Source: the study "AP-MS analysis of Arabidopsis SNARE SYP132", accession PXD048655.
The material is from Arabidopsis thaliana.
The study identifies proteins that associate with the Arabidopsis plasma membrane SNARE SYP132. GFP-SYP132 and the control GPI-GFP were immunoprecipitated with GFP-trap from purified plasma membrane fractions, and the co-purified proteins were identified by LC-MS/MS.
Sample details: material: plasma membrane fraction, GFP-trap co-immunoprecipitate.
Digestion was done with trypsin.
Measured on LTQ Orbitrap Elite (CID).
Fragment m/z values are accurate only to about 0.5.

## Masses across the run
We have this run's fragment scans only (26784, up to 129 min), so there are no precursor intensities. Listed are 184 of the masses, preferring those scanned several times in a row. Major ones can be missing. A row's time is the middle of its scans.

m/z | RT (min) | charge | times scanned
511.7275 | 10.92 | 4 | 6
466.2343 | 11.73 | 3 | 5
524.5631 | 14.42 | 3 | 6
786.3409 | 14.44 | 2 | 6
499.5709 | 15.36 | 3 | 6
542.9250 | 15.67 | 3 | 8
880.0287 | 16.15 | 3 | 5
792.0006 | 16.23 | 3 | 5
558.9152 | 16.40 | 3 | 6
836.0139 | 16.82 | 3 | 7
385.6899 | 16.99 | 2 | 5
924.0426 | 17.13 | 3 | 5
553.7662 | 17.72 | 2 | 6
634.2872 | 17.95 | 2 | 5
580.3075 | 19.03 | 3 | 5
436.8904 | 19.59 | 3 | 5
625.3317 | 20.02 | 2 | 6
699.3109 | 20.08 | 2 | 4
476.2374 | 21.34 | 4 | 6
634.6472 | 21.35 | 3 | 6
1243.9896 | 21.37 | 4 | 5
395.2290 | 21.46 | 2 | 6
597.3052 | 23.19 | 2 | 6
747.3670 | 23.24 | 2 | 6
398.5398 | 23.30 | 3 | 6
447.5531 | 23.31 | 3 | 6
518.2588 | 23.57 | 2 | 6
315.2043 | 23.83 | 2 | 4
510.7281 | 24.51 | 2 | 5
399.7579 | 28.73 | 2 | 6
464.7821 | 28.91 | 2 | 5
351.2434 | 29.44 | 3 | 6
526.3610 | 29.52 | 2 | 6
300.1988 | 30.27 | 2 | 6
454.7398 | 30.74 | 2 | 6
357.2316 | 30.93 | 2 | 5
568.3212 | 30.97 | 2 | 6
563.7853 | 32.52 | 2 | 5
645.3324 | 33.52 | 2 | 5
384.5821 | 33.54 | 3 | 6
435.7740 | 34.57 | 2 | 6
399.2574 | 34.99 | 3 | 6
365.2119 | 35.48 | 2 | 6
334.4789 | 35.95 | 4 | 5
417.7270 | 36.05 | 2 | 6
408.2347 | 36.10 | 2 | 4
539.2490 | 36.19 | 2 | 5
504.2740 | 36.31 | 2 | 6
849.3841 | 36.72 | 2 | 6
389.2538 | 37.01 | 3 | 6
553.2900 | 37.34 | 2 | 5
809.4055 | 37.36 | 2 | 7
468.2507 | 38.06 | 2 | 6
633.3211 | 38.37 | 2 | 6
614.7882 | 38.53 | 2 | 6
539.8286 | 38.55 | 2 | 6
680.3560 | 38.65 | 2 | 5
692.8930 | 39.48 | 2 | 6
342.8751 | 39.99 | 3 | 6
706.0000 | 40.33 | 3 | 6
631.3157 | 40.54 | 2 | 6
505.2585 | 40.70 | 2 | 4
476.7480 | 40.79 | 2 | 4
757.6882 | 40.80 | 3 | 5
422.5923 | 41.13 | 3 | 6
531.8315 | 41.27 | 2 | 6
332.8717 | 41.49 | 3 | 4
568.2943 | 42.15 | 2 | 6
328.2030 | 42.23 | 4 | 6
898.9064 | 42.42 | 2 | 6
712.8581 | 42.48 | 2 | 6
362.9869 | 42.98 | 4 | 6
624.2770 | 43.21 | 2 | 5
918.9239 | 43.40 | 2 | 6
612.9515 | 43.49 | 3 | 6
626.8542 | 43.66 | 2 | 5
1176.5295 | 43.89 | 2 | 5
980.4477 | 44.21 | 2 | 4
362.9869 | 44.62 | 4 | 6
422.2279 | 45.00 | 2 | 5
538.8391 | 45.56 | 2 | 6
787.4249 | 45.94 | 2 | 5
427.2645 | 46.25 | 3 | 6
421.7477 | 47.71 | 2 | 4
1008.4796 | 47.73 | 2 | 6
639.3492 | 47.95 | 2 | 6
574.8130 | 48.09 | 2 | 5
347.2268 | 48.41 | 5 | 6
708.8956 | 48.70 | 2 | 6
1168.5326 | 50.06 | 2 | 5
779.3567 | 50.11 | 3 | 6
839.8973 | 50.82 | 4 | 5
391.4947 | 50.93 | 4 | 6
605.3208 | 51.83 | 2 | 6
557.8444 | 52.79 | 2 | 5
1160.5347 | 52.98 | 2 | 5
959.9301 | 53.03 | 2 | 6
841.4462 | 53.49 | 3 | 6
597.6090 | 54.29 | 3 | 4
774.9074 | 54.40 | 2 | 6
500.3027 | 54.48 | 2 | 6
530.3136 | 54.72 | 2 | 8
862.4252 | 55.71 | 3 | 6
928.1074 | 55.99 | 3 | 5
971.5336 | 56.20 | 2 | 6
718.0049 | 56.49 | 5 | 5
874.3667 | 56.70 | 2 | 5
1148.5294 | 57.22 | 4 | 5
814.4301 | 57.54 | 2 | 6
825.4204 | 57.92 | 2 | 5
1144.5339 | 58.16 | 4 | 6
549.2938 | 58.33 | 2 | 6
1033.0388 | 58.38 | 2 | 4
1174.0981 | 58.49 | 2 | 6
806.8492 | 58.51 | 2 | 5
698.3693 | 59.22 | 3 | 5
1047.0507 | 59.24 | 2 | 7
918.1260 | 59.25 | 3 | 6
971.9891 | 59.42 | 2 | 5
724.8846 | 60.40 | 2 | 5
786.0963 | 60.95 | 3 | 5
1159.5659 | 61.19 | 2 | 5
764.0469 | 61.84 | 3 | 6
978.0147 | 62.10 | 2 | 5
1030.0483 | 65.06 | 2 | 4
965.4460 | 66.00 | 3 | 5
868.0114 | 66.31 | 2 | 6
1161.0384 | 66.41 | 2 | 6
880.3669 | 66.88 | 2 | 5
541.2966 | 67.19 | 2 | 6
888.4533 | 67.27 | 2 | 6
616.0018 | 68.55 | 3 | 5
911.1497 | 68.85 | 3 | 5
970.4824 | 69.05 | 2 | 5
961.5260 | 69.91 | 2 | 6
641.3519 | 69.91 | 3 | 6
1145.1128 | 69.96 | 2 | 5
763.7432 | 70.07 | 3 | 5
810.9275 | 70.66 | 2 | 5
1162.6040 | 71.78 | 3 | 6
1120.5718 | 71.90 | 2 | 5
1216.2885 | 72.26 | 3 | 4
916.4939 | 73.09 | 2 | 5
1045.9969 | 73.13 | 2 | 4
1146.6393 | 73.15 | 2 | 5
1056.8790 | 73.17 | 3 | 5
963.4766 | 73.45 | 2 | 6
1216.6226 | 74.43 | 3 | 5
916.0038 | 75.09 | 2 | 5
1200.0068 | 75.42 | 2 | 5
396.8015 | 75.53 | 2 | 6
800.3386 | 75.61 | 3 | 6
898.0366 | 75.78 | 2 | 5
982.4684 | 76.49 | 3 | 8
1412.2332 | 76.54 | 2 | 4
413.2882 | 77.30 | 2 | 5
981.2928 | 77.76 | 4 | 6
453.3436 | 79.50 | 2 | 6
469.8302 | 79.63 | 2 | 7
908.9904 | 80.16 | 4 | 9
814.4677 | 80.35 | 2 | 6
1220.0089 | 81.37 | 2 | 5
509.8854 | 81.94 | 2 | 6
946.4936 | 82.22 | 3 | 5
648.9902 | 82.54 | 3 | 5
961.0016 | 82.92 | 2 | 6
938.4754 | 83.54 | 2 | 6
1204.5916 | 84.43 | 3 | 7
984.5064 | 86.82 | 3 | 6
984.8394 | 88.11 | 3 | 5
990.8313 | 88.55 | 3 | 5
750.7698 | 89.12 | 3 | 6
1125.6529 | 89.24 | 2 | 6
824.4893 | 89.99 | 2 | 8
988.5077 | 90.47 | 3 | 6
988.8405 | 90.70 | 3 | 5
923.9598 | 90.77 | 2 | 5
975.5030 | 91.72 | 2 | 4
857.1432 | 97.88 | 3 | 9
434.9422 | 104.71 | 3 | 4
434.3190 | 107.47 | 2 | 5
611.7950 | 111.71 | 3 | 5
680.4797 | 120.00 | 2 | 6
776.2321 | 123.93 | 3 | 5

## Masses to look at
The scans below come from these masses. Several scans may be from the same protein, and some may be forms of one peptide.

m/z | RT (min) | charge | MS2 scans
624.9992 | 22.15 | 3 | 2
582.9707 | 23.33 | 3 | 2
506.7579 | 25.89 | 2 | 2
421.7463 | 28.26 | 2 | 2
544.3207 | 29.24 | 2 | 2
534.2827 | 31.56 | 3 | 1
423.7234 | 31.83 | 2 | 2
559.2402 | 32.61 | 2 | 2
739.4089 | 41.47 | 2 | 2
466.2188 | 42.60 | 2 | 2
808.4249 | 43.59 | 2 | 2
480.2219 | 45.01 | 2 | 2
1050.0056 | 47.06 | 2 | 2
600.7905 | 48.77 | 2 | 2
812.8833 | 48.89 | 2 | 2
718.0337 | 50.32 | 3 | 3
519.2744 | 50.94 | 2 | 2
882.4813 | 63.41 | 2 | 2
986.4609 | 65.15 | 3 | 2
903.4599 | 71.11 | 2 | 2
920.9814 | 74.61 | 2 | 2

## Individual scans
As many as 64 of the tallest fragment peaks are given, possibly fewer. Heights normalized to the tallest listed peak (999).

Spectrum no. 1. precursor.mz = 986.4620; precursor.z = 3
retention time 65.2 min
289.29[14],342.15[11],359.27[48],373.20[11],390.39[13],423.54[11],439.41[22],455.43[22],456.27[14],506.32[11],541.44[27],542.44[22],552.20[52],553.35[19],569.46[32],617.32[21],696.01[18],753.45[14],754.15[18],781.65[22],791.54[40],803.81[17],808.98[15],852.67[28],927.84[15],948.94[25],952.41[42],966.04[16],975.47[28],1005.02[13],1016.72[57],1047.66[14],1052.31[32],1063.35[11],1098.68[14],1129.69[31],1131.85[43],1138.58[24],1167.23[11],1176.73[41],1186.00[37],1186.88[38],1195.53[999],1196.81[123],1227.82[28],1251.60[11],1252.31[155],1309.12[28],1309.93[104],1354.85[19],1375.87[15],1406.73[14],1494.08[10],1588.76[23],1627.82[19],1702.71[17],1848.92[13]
Marked peaks:
mz,ion
455.43,y8++
552.20,b5-NH3
553.35,b5-NH3 isotope
569.46,b5
1176.73,b22++
1186.00,y22-H2O++
1195.53,y22++
1309.12,y24++
Match: NPEDIPW(kyn)AEAGADYVVESTGVFTDKDK
ID confidence: 35%
Source protein: Glyceraldehyde-3-phosphate dehydrogenase GAPC1, cytosolic (GAPC1, P25858), if the peptide is right

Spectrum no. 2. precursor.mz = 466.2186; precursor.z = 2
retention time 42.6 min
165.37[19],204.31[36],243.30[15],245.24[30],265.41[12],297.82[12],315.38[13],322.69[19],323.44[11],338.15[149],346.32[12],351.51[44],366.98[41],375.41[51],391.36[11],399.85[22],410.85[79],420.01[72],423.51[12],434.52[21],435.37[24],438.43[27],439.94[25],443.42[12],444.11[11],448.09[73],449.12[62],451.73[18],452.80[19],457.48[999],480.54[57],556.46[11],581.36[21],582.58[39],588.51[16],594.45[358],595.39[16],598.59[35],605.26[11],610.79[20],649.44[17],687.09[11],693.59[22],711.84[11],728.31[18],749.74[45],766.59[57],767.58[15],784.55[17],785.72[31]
Marked peaks:
mz,ion
204.31,y2
338.15,b2
351.51,y3
434.52,b3-H2O
435.37,b3-NH3
457.48,p-H2O++
480.54,y4
581.36,b4
594.45,y5
595.39,y5 isotope
766.59,y6-H2O
767.58,y6-H2O isotope
Match: FW(kyn)NEFGK
ID confidence: 90%
Source protein: Endoplasmin homolog (HSP90-7, Q9STX5)

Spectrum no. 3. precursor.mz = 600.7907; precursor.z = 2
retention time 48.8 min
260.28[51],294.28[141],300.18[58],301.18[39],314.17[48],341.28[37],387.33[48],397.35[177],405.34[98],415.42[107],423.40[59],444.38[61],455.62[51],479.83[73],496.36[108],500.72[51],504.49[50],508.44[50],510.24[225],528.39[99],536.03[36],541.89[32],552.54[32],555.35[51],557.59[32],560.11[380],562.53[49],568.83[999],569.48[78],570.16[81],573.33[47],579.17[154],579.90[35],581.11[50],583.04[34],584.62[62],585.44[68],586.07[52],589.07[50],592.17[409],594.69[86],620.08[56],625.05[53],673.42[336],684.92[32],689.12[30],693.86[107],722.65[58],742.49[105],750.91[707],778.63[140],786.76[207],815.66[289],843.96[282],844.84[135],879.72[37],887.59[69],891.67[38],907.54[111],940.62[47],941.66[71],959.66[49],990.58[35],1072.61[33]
Marked peaks:
mz,ion
294.28,y2
314.17,b3
387.33,a4
397.35,b4-H2O
405.34,y3-H2O
415.42,b4
423.40,y3
510.24,b5-H2O
528.39,b5
560.11,y4
592.17,p-H2O++
673.42,y5
778.63,b7
786.76,y6
887.59,y7
907.54,b8
940.62,y8-H2O
941.66,y8-NH3
Match: C(pyrocam)VATLLHEM(ox)K
ID confidence: 75%
Source protein: 3-ketoacyl-CoA thiolase 2, peroxisomal (PED1, Q56WD9) (or a close relative), if the peptide is right

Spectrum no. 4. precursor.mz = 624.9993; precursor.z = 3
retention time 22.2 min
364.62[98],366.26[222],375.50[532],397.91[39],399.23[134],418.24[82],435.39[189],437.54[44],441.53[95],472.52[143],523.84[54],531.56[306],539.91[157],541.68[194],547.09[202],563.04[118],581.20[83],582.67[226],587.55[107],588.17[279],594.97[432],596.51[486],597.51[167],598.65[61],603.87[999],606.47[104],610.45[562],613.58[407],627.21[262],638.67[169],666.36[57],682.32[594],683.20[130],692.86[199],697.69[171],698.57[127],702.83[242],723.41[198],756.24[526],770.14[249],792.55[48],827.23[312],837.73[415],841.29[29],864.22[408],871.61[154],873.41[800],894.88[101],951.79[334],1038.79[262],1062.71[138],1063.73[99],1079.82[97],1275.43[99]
Marked peaks:
mz,ion
399.23,b4
539.91,b11++
582.67,y17+++
587.55,b12-H2O++
596.51,b12++
638.67,y12++
682.32,y6
683.20,y6 isotope
702.83,y13++
756.24,b15++
837.73,y16++
864.22,b17++
873.41,y17++
1275.43,y12
Match: KAAQAKPVQGVLGM(ox)DSEK
ID confidence: 99%
Source protein: P-loop containing nucleoside triphosphate hydrolases superfamily protein (MEE13.8, F4K1G7)

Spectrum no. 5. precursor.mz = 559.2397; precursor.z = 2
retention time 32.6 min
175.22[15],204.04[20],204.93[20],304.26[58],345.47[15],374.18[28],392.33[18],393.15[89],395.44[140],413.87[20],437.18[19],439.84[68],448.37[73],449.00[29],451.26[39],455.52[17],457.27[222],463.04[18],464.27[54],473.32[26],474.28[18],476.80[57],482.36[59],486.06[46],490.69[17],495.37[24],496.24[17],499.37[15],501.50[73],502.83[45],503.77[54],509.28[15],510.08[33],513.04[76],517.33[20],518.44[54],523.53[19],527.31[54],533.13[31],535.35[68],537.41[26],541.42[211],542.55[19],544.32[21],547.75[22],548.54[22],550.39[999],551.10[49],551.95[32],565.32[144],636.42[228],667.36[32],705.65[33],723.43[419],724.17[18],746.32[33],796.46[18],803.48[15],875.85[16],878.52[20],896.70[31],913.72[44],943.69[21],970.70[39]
Marked peaks:
mz,ion
175.22,y1
304.26,y2
395.44,b3
451.26,y3
457.27,y7++
464.27,b4-H2O
482.36,b4
535.35,b5-H2O
550.39,p-H2O++
565.32,y4
636.42,y5
667.36,b6
723.43,y6
796.46,b7-H2O
Match: FGW(kyn)SANM(ox)ER
ID confidence: 90%
Source protein: Endoplasmin homolog (HSP90-7, Q9STX5) (or a close relative)

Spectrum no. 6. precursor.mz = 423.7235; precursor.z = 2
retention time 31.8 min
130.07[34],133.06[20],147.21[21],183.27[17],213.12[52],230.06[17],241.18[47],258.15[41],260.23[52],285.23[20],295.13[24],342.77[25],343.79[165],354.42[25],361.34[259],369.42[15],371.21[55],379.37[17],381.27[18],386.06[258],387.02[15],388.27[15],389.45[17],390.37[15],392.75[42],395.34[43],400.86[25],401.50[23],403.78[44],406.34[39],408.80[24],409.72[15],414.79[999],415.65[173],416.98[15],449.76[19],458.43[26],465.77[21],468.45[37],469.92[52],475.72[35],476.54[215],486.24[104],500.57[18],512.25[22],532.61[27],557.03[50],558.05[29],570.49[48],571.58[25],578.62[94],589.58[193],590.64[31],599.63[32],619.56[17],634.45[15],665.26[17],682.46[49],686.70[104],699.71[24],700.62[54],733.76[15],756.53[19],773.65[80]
Marked peaks:
mz,ion
133.06,a1
147.21,y1
258.15,b2
260.23,y2
343.79,y6++
361.34,y3
371.21,b3
414.79,p-H2O++
476.54,y4
486.24,b4
589.58,y5
590.64,y5 isotope
682.46,b6-H2O
686.70,y6
700.62,b6
Match: C(cam)PIDTLK
ID confidence: 99%
Source protein: Bifunctional inhibitor/plant lipid transfer protein/seed storage helical domain-containing protein (AN1_LOCUS7698, A0A654ESF6)

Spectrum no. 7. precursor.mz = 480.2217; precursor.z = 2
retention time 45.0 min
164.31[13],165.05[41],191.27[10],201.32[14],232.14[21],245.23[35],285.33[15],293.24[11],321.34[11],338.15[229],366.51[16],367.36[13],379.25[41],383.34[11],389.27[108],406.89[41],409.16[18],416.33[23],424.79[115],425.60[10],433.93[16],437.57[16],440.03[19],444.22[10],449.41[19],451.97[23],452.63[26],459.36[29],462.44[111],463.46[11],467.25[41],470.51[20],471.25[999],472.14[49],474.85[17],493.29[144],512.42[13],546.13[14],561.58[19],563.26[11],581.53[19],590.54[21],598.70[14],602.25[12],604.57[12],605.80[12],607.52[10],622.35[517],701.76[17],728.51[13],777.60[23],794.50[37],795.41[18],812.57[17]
Marked peaks:
mz,ion
232.14,y2
338.15,b2
379.25,y3
406.89,y6++
467.25,b3
471.25,p-H2O++
493.29,y4
622.35,y5
794.50,y6-H2O
Match: FW(kyn)ENFGR
ID confidence: 90%
Source protein: Heat shock protein 90-5, chloroplastic (HSP90-5, Q9SIF2)

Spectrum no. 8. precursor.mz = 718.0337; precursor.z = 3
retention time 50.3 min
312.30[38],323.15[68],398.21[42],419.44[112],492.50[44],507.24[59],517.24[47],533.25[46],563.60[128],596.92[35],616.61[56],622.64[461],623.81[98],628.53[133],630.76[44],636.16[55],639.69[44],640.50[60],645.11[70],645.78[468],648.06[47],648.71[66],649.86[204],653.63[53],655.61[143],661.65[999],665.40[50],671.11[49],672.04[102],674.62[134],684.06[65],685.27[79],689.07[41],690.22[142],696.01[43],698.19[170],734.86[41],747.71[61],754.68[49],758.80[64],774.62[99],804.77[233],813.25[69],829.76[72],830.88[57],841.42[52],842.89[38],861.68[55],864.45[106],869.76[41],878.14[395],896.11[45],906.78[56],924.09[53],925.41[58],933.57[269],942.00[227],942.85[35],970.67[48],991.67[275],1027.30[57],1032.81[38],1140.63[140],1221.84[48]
Marked peaks:
mz,ion
419.44,y3
622.64,y16-H2O+++
628.53,y5-NH3 or y16+++
639.69,y11++
645.78,y5
661.65,y17+++
690.22,y12++
698.19,b13++
747.71,y13++
754.68,b14++
758.80,y6
774.62,b7
804.77,y14++
829.76,y7
878.14,y15++
942.00,y16++
991.67,y17++
1027.30,y18++
1140.63,y10
Match: VAVQM(ox)NDTHPTLAIPELMR
ID confidence: 99%
Source protein: Alpha-glucan phosphorylase 2, cytosolic (PHS2, Q9SD76)

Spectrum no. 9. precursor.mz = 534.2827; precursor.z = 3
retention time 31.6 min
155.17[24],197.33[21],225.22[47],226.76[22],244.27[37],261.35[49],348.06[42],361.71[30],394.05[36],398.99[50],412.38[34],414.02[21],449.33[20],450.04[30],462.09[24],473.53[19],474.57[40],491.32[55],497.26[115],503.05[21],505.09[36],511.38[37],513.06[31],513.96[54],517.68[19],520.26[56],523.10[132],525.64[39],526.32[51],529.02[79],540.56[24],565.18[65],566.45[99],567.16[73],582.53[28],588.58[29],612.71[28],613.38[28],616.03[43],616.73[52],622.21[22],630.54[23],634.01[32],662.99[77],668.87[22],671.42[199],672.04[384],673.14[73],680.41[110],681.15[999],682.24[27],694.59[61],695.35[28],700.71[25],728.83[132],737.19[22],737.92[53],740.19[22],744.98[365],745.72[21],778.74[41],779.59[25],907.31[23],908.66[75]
Marked peaks:
mz,ion
523.10,y8++
566.45,y9++
680.41,y11++
907.31,y7
Match: IKEVSHEW(kyn)DLVNK
ID confidence: 85%
Source protein: Heat shock protein 90-2 (HSP90-2, P55737) (or a close relative)

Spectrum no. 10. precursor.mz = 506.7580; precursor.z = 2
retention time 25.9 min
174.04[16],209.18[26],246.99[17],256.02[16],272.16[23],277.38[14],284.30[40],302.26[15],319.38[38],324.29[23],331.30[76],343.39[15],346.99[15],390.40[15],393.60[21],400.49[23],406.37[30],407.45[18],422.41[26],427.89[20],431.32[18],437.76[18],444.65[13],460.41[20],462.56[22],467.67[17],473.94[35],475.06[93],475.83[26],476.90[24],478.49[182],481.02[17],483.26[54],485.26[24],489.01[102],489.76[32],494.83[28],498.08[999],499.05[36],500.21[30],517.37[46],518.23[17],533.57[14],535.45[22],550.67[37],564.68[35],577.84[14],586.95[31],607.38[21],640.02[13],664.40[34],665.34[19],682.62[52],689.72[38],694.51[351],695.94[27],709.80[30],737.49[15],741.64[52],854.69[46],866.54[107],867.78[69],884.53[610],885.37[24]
Marked peaks:
mz,ion
319.38,b2
331.30,y3
406.37,b3
460.41,y4-H2O
478.49,y4
498.08,p-H2O++
517.37,b4-H2O
518.23,b4-H2O isotope
535.45,b4
607.38,y5
664.40,b5-H2O
665.34,b5-H2O isotope
682.62,b5
694.51,y6
866.54,b7
884.53,y7
885.37,y7 isotope
Match: KW(kyn)SEFPSK
ID confidence: 90%
Source protein: Alpha-glucan phosphorylase 2, cytosolic (PHS2, Q9SD76)

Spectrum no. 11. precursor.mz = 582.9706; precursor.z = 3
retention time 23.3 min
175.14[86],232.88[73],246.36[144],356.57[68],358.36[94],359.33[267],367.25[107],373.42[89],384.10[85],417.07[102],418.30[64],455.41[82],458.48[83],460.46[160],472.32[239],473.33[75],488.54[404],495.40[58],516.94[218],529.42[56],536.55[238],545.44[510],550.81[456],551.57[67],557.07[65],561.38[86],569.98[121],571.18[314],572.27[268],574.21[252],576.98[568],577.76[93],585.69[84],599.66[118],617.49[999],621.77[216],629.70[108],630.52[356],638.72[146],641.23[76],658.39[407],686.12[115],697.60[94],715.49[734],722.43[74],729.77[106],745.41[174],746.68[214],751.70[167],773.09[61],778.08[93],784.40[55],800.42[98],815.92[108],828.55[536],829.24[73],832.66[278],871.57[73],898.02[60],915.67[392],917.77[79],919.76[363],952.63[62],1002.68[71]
Marked peaks:
mz,ion
175.14,y1
246.36,y2
359.33,y3
373.42,y6++
417.07,y7++
455.41,b4-NH3
458.48,b9++
460.46,y8++
472.32,b4
473.33,b4 isotope
488.54,y4
516.94,y9++
529.42,b5
536.55,y10-H2O++
545.44,y10++
557.07,b11-H2O++
617.49,y5
630.52,b12++
638.72,y12++
658.39,b6
686.12,b13-H2O++
715.49,b7
745.41,y6
746.68,y14++
751.70,b14++
778.08,b15-H2O++
828.55,b8
832.66,y7
915.67,b9
919.76,y8
1002.68,b10
Match: VRTDGEGLSSKEEIAR
ID confidence: 99%
Source protein: UDP-glycosyltransferase 74C1 (UGT74C1, Q9SKC1)

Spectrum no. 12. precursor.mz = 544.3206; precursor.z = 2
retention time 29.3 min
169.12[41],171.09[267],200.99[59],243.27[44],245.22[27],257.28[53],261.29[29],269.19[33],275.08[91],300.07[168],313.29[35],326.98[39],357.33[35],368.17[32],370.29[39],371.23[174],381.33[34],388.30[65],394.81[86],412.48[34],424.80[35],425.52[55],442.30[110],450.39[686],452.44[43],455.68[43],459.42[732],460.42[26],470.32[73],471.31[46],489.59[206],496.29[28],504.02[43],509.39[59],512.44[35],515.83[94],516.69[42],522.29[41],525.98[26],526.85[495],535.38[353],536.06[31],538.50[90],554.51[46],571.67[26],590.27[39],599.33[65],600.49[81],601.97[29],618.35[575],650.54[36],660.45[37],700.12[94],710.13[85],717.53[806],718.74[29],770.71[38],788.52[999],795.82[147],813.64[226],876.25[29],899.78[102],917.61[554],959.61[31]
Marked peaks:
mz,ion
171.09,b2
257.28,y2-H2O
275.08,y2
300.07,b3
370.29,y3-H2O
371.23,b4
388.30,y3
394.81,y7++
442.30,a5
450.39,y8-H2O++
459.42,y8++
470.32,b5
489.59,y4
515.83,y9++
535.38,p-H2O++
599.33,b6
600.49,y5-H2O
618.35,y5
717.53,y6
788.52,y7
813.64,b8
917.61,y8
Match: GLEAVETLKK
ID confidence: 99%
Source protein: (+)-neomenthol dehydrogenase (SDR1, Q9M2E2) (or a close relative)

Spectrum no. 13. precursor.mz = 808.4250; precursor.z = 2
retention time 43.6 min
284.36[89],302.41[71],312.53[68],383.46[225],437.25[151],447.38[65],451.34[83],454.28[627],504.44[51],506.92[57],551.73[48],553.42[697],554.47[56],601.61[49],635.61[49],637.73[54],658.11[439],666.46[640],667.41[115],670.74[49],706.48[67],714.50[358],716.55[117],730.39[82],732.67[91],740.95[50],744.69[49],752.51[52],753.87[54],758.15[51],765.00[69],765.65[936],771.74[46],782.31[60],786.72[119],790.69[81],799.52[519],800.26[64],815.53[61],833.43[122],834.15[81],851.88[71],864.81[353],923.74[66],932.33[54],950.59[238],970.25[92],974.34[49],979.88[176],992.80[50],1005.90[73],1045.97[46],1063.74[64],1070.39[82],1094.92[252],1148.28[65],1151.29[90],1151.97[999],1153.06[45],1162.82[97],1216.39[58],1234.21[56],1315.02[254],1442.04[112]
Marked peaks:
mz,ion
284.36,b3-H2O
302.41,b3
312.53,y2
383.46,y3
447.38,b4-H2O
454.28,y4
504.44,b5-H2O
553.42,y5
554.47,y5 isotope
637.73,b6
658.11,y12++
666.46,y6
667.41,y6 isotope
714.50,y13++
752.51,b7
758.15,y14++
765.65,y7
799.52,p-H2O++
833.43,b8-H2O
864.81,y8
950.59,b9
979.88,y9
1063.74,b10
1094.92,y10
1151.97,y11
1153.06,y11 isotope
1162.82,b11
1315.02,y12
1442.04,b14
Match: TSLYGDDVVIVAAHR
ID confidence: 99%
Source protein: 3-ketoacyl-CoA thiolase 2, peroxisomal (PED1, Q56WD9)

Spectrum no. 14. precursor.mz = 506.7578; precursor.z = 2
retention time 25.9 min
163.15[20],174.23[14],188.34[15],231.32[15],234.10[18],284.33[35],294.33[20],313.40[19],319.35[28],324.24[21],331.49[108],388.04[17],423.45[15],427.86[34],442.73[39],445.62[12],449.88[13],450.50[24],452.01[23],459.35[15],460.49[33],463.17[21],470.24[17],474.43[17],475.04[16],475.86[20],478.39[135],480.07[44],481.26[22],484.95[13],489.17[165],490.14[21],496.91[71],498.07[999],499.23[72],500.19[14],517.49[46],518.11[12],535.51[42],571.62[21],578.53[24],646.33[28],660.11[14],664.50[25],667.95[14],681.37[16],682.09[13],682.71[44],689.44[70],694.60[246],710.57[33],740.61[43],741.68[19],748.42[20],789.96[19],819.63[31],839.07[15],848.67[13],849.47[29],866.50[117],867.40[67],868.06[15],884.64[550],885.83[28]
The same precursor as scan 10 and at about the same time. Shared peaks include that scan's b2, b4, b5, b7, y3, y4, y6 and y7.
Marked peaks:
mz,ion
319.35,b2
331.49,y3
460.49,y4-H2O
478.39,y4
498.07,p-H2O++
517.49,b4-H2O
535.51,b4
664.50,b5-H2O
682.71,b5
694.60,y6
849.47,b7-NH3
866.50,b7
867.40,b7 isotope
884.64,y7
885.83,y7 isotope
Match: KW(kyn)SEFPSK
ID confidence: 90%
Source protein: Alpha-glucan phosphorylase 2, cytosolic (PHS2, Q9SD76)

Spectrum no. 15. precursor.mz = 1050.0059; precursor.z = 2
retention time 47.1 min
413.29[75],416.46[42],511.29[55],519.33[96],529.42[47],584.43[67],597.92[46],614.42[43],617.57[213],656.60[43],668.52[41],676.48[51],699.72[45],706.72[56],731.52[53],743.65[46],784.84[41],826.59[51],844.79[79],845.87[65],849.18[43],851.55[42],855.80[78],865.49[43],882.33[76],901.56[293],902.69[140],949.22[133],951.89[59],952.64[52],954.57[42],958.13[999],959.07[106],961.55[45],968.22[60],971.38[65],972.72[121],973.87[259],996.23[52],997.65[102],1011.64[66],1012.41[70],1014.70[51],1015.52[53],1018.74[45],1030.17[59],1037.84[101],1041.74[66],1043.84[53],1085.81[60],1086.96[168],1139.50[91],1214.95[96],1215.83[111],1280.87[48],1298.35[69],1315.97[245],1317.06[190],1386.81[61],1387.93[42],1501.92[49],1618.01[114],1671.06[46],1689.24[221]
Marked peaks:
mz,ion
617.57,y5
826.59,y7-H2O
901.56,y8
902.69,y8 isotope
972.72,y9
997.65,b10-NH3
1085.81,y10
1214.95,y11
1315.97,y12
1317.06,y12 isotope
1386.81,y13
1387.93,y13 isotope
1501.92,y14
1671.06,y16-NH3
Match: ANPEADDATEIAGNIVYHAK
ID confidence: 90%
Source protein: Alpha-glucan phosphorylase 2, cytosolic (PHS2, Q9SD76)

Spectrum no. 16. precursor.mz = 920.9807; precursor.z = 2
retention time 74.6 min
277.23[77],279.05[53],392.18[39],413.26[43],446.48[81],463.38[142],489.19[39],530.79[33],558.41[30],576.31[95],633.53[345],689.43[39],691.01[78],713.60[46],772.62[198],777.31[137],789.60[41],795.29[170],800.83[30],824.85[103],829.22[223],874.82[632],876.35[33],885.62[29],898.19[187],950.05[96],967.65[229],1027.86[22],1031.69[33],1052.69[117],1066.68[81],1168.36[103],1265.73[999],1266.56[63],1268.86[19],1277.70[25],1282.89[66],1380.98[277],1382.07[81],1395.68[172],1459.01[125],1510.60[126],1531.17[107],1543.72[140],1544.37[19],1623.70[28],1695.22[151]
Marked peaks:
mz,ion
446.48,y4
558.41,b5-H2O
576.31,b5
633.53,y11++
691.01,y12++
772.62,y13++
777.31,y7
829.22,y14++
874.82,y8
885.62,y15++
967.65,b8
1168.36,y10
1265.73,y11
1266.56,y11 isotope
1282.89,b11
1380.98,y12
1382.07,y12 isotope
1395.68,b12
1510.60,b13
1543.72,y13
1623.70,b14
Match: ALIYDPFM(ox)PFALDIAK
ID confidence: 99%
Source protein: UDP-glycosyltransferase 74C1 (UGT74C1, Q9SKC1)

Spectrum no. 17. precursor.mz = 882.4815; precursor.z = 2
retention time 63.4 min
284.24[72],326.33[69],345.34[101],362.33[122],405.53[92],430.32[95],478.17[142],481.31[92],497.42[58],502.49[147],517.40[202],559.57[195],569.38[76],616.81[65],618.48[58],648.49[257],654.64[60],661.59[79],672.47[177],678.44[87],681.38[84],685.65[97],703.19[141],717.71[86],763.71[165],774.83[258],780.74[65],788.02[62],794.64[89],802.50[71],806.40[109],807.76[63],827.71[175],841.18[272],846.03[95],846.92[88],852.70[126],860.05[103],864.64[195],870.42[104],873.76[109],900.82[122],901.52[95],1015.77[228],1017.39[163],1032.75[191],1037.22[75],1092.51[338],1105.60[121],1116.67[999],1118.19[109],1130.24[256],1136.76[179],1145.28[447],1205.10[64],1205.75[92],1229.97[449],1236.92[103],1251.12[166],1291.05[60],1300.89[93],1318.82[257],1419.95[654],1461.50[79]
Marked peaks:
mz,ion
345.34,b3 or y3
517.40,b4-H2O
559.57,y5
648.49,b5
654.64,y6-H2O
672.47,y6
774.83,y13++
864.64,b7
873.76,p-H2O++
900.82,y8
1015.77,y9
1092.51,b9
1116.67,y10
1205.75,b10
1229.97,y11
1300.89,b11-H2O
1318.82,b11
1419.95,y12
Match: TDKW(kyn)ITDLDLLTGLR
ID confidence: 90%
Source protein: Alpha-glucan phosphorylase 2, cytosolic (PHS2, Q9SD76)

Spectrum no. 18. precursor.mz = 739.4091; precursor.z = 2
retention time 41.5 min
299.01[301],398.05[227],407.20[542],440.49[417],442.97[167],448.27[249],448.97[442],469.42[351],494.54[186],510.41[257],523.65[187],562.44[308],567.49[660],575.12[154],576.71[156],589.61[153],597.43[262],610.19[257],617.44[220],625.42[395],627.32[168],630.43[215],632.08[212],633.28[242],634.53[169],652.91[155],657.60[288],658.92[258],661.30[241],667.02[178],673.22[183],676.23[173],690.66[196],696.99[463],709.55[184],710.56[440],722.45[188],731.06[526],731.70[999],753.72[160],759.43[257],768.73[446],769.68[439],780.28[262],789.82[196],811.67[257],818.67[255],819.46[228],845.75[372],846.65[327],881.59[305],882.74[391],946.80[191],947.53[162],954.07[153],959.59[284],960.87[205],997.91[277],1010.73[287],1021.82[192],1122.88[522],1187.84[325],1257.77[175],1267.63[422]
Marked peaks:
mz,ion
440.49,y4
469.42,b5
597.43,b6
710.56,b7
768.73,y7
881.59,y8
1021.82,b10-NH3
1122.88,y10
Match: PNSGIQISQLGHVK
ID confidence: 95%
Source protein: Chloroplast stem-loop binding protein of 41 kDa b, chloroplastic (CSP41B, Q9SA52)

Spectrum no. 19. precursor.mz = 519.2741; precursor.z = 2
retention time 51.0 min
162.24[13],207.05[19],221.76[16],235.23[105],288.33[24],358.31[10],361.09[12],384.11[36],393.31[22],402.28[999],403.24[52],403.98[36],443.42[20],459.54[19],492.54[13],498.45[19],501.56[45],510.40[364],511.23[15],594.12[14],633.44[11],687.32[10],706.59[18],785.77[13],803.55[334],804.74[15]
Marked peaks:
mz,ion
235.23,b2
393.31,y6-H2O++
402.28,y6++
510.40,p-H2O++
803.55,y6
804.74,y6 isotope
Match: FSPW(kyn)EIVR
ID confidence: 35%
Source protein: Alpha-glucan phosphorylase 2, cytosolic (PHS2, Q9SD76), if the peptide is right

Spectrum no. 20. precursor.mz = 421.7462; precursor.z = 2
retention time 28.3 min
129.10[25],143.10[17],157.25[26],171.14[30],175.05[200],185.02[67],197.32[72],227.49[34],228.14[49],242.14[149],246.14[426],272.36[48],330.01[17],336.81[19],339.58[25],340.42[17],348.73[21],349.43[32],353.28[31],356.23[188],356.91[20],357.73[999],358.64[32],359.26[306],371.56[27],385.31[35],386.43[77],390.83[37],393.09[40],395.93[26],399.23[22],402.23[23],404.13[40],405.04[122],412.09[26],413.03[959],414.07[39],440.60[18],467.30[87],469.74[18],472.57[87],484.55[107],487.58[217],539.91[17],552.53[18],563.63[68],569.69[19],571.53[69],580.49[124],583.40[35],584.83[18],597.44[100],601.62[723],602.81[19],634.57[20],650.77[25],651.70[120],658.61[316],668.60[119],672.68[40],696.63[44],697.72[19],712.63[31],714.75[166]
Marked peaks:
mz,ion
129.10,b2
157.25,y1-H2O
175.05,y1
228.14,y2-H2O
242.14,b3
246.14,y2
356.23,b4
357.73,y6++
359.26,y3
413.03,p-H2O++
467.30,b5-NH3
484.55,b5
487.58,y4
580.49,b6-NH3
597.44,b6
601.62,y5
602.81,y5 isotope
668.60,b7
714.75,y6
Match: GALNQLAR
ID confidence: 99%
Source protein: Tropinone reductase homolog At1g07440 (At1g07440, P0DKI3) (or a close relative)

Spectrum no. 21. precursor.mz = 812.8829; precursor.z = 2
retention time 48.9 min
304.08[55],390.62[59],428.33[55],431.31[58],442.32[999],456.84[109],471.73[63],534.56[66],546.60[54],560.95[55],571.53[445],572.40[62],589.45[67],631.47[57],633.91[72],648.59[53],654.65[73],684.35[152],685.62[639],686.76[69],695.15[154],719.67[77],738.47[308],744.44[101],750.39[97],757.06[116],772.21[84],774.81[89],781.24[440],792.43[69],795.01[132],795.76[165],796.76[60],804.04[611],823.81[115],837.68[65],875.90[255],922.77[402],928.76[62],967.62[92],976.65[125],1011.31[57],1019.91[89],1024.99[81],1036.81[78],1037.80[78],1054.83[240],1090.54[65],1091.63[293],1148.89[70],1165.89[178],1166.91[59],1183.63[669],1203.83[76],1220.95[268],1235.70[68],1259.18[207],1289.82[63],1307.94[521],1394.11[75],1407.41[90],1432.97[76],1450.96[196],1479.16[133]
Marked peaks:
mz,ion
442.32,y4
534.56,b5
546.60,y9++
571.53,y5
572.40,y5 isotope
631.47,b6-H2O
654.65,y11++
685.62,y6
686.76,y6 isotope
695.15,y12-H2O++
750.39,b7
804.04,p-H2O++
875.90,y7
922.77,b8-H2O
976.65,y8
1036.81,b9-H2O
1054.83,b9
1091.63,y9
1165.89,b10-H2O
1166.91,b10-H2O isotope
1183.63,b10
1203.83,y10-NH3
1220.95,y10
1289.82,y11-H2O
1307.94,y11
1394.11,b12
1432.97,b13-H2O
1450.96,b13
Match: FAVSEDTW(kyn)NEPLGR
ID confidence: 90%
Source protein: Endoplasmin homolog (HSP90-7, Q9STX5)

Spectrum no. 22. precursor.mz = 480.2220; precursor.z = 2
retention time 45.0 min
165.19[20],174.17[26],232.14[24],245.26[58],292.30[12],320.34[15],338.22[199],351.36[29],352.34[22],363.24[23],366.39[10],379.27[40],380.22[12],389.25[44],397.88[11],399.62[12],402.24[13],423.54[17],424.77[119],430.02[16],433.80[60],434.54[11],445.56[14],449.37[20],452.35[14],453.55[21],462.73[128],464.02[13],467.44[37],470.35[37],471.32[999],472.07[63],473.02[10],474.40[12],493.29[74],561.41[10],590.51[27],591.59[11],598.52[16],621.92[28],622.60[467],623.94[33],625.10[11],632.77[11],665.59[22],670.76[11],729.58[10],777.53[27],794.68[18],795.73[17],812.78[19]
Same precursor as scan 7 and at about the same time. Shared peaks include that scan's b2, y2, y3 and y4.
Marked peaks:
mz,ion
232.14,y2
338.22,b2
379.27,y3
380.22,y3 isotope
449.37,b3-H2O
471.32,p-H2O++
493.29,y4
Match: FW(kyn)ENFGR
ID confidence: 90%
Source protein: Heat shock protein 90-5, chloroplastic (HSP90-5, Q9SIF2)

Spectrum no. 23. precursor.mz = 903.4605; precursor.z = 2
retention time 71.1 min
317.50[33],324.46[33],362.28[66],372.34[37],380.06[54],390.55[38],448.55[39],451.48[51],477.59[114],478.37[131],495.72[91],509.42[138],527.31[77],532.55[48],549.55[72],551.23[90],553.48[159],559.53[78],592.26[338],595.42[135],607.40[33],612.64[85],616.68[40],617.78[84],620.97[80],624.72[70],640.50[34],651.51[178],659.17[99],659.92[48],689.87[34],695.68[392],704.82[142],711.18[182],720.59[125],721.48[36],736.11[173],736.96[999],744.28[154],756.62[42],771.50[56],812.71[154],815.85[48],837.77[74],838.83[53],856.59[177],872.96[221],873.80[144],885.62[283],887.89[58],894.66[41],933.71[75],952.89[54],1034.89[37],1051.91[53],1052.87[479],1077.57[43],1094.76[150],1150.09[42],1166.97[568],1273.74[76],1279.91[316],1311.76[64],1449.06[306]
Marked peaks: no ion series assigned
Match: no reliable match

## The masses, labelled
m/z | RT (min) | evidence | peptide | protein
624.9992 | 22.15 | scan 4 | KAAQAKPVQGVLGM(ox)DSEK | MEE13.8
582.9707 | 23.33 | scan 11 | VRTDGEGLSSKEEIAR | UGT74C1
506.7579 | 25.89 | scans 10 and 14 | KW(kyn)SEFPSK | PHS2
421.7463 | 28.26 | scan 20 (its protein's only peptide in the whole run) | GALNQLAR | At1g07440 (or a close relative) (rests on one peptide)
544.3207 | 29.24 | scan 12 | GLEAVETLKK | SDR1 (or a close relative)
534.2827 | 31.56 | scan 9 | IKEVSHEW(kyn)DLVNK | HSP90-2 (or a close relative)
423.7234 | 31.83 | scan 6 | C(cam)PIDTLK | Bifunctional inhibitor/plant lipid transfer protein/seed storage helical domain-containing protein (A0A654ESF6)
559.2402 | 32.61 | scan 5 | FGW(kyn)SANM(ox)ER | HSP90-7 (or a close relative)
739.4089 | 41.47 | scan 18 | PNSGIQISQLGHVK | CSP41B
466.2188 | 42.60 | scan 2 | FW(kyn)NEFGK | HSP90-7
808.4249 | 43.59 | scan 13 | TSLYGDDVVIVAAHR | PED1
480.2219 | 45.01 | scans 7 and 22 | FW(kyn)ENFGR | HSP90-5
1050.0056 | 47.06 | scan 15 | ANPEADDATEIAGNIVYHAK | PHS2
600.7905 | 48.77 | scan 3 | C(pyrocam)VATLLHEM(ox)K (uncertain) | PED1 (or a close relative), if the peptide is right
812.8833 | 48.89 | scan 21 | FAVSEDTW(kyn)NEPLGR | HSP90-7
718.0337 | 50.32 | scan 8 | VAVQM(ox)NDTHPTLAIPELMR | PHS2
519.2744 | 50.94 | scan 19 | FSPW(kyn)EIVR (only a guess) | PHS2, if the peptide is right
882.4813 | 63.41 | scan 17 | TDKW(kyn)ITDLDLLTGLR | PHS2
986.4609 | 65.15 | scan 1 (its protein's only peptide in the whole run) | NPEDIPW(kyn)AEAGADYVVESTGVFTDKDK (only a guess) | GAPC1, if the peptide is right (rests on one peptide)
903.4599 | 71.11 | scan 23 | unlabelled | -
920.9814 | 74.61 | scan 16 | ALIYDPFM(ox)PFALDIAK | UGT74C1

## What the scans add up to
- Scans 2, 5 and 21: 3 peptides of Endoplasmin homolog (HSP90-7, Q9STX5). These scans cover residues 231-244, 514-520 and 678-686 of its 823 residues. 1 of the peptides could also come from a close relative.
- Scans 8, 10, 14, 15 and 17: 4 peptides of Alpha-glucan phosphorylase 2, cytosolic (PHS2, Q9SD76). These scans cover residues 20-39, 327-353 and 512-526 of its 841 residues. Scan 19 may belong here too.
- Scans 11 and 16: 2 peptides of UDP-glycosyltransferase 74C1 (UGT74C1, Q9SKC1). These scans cover residues 106-121 and 395-410 of its 457 residues.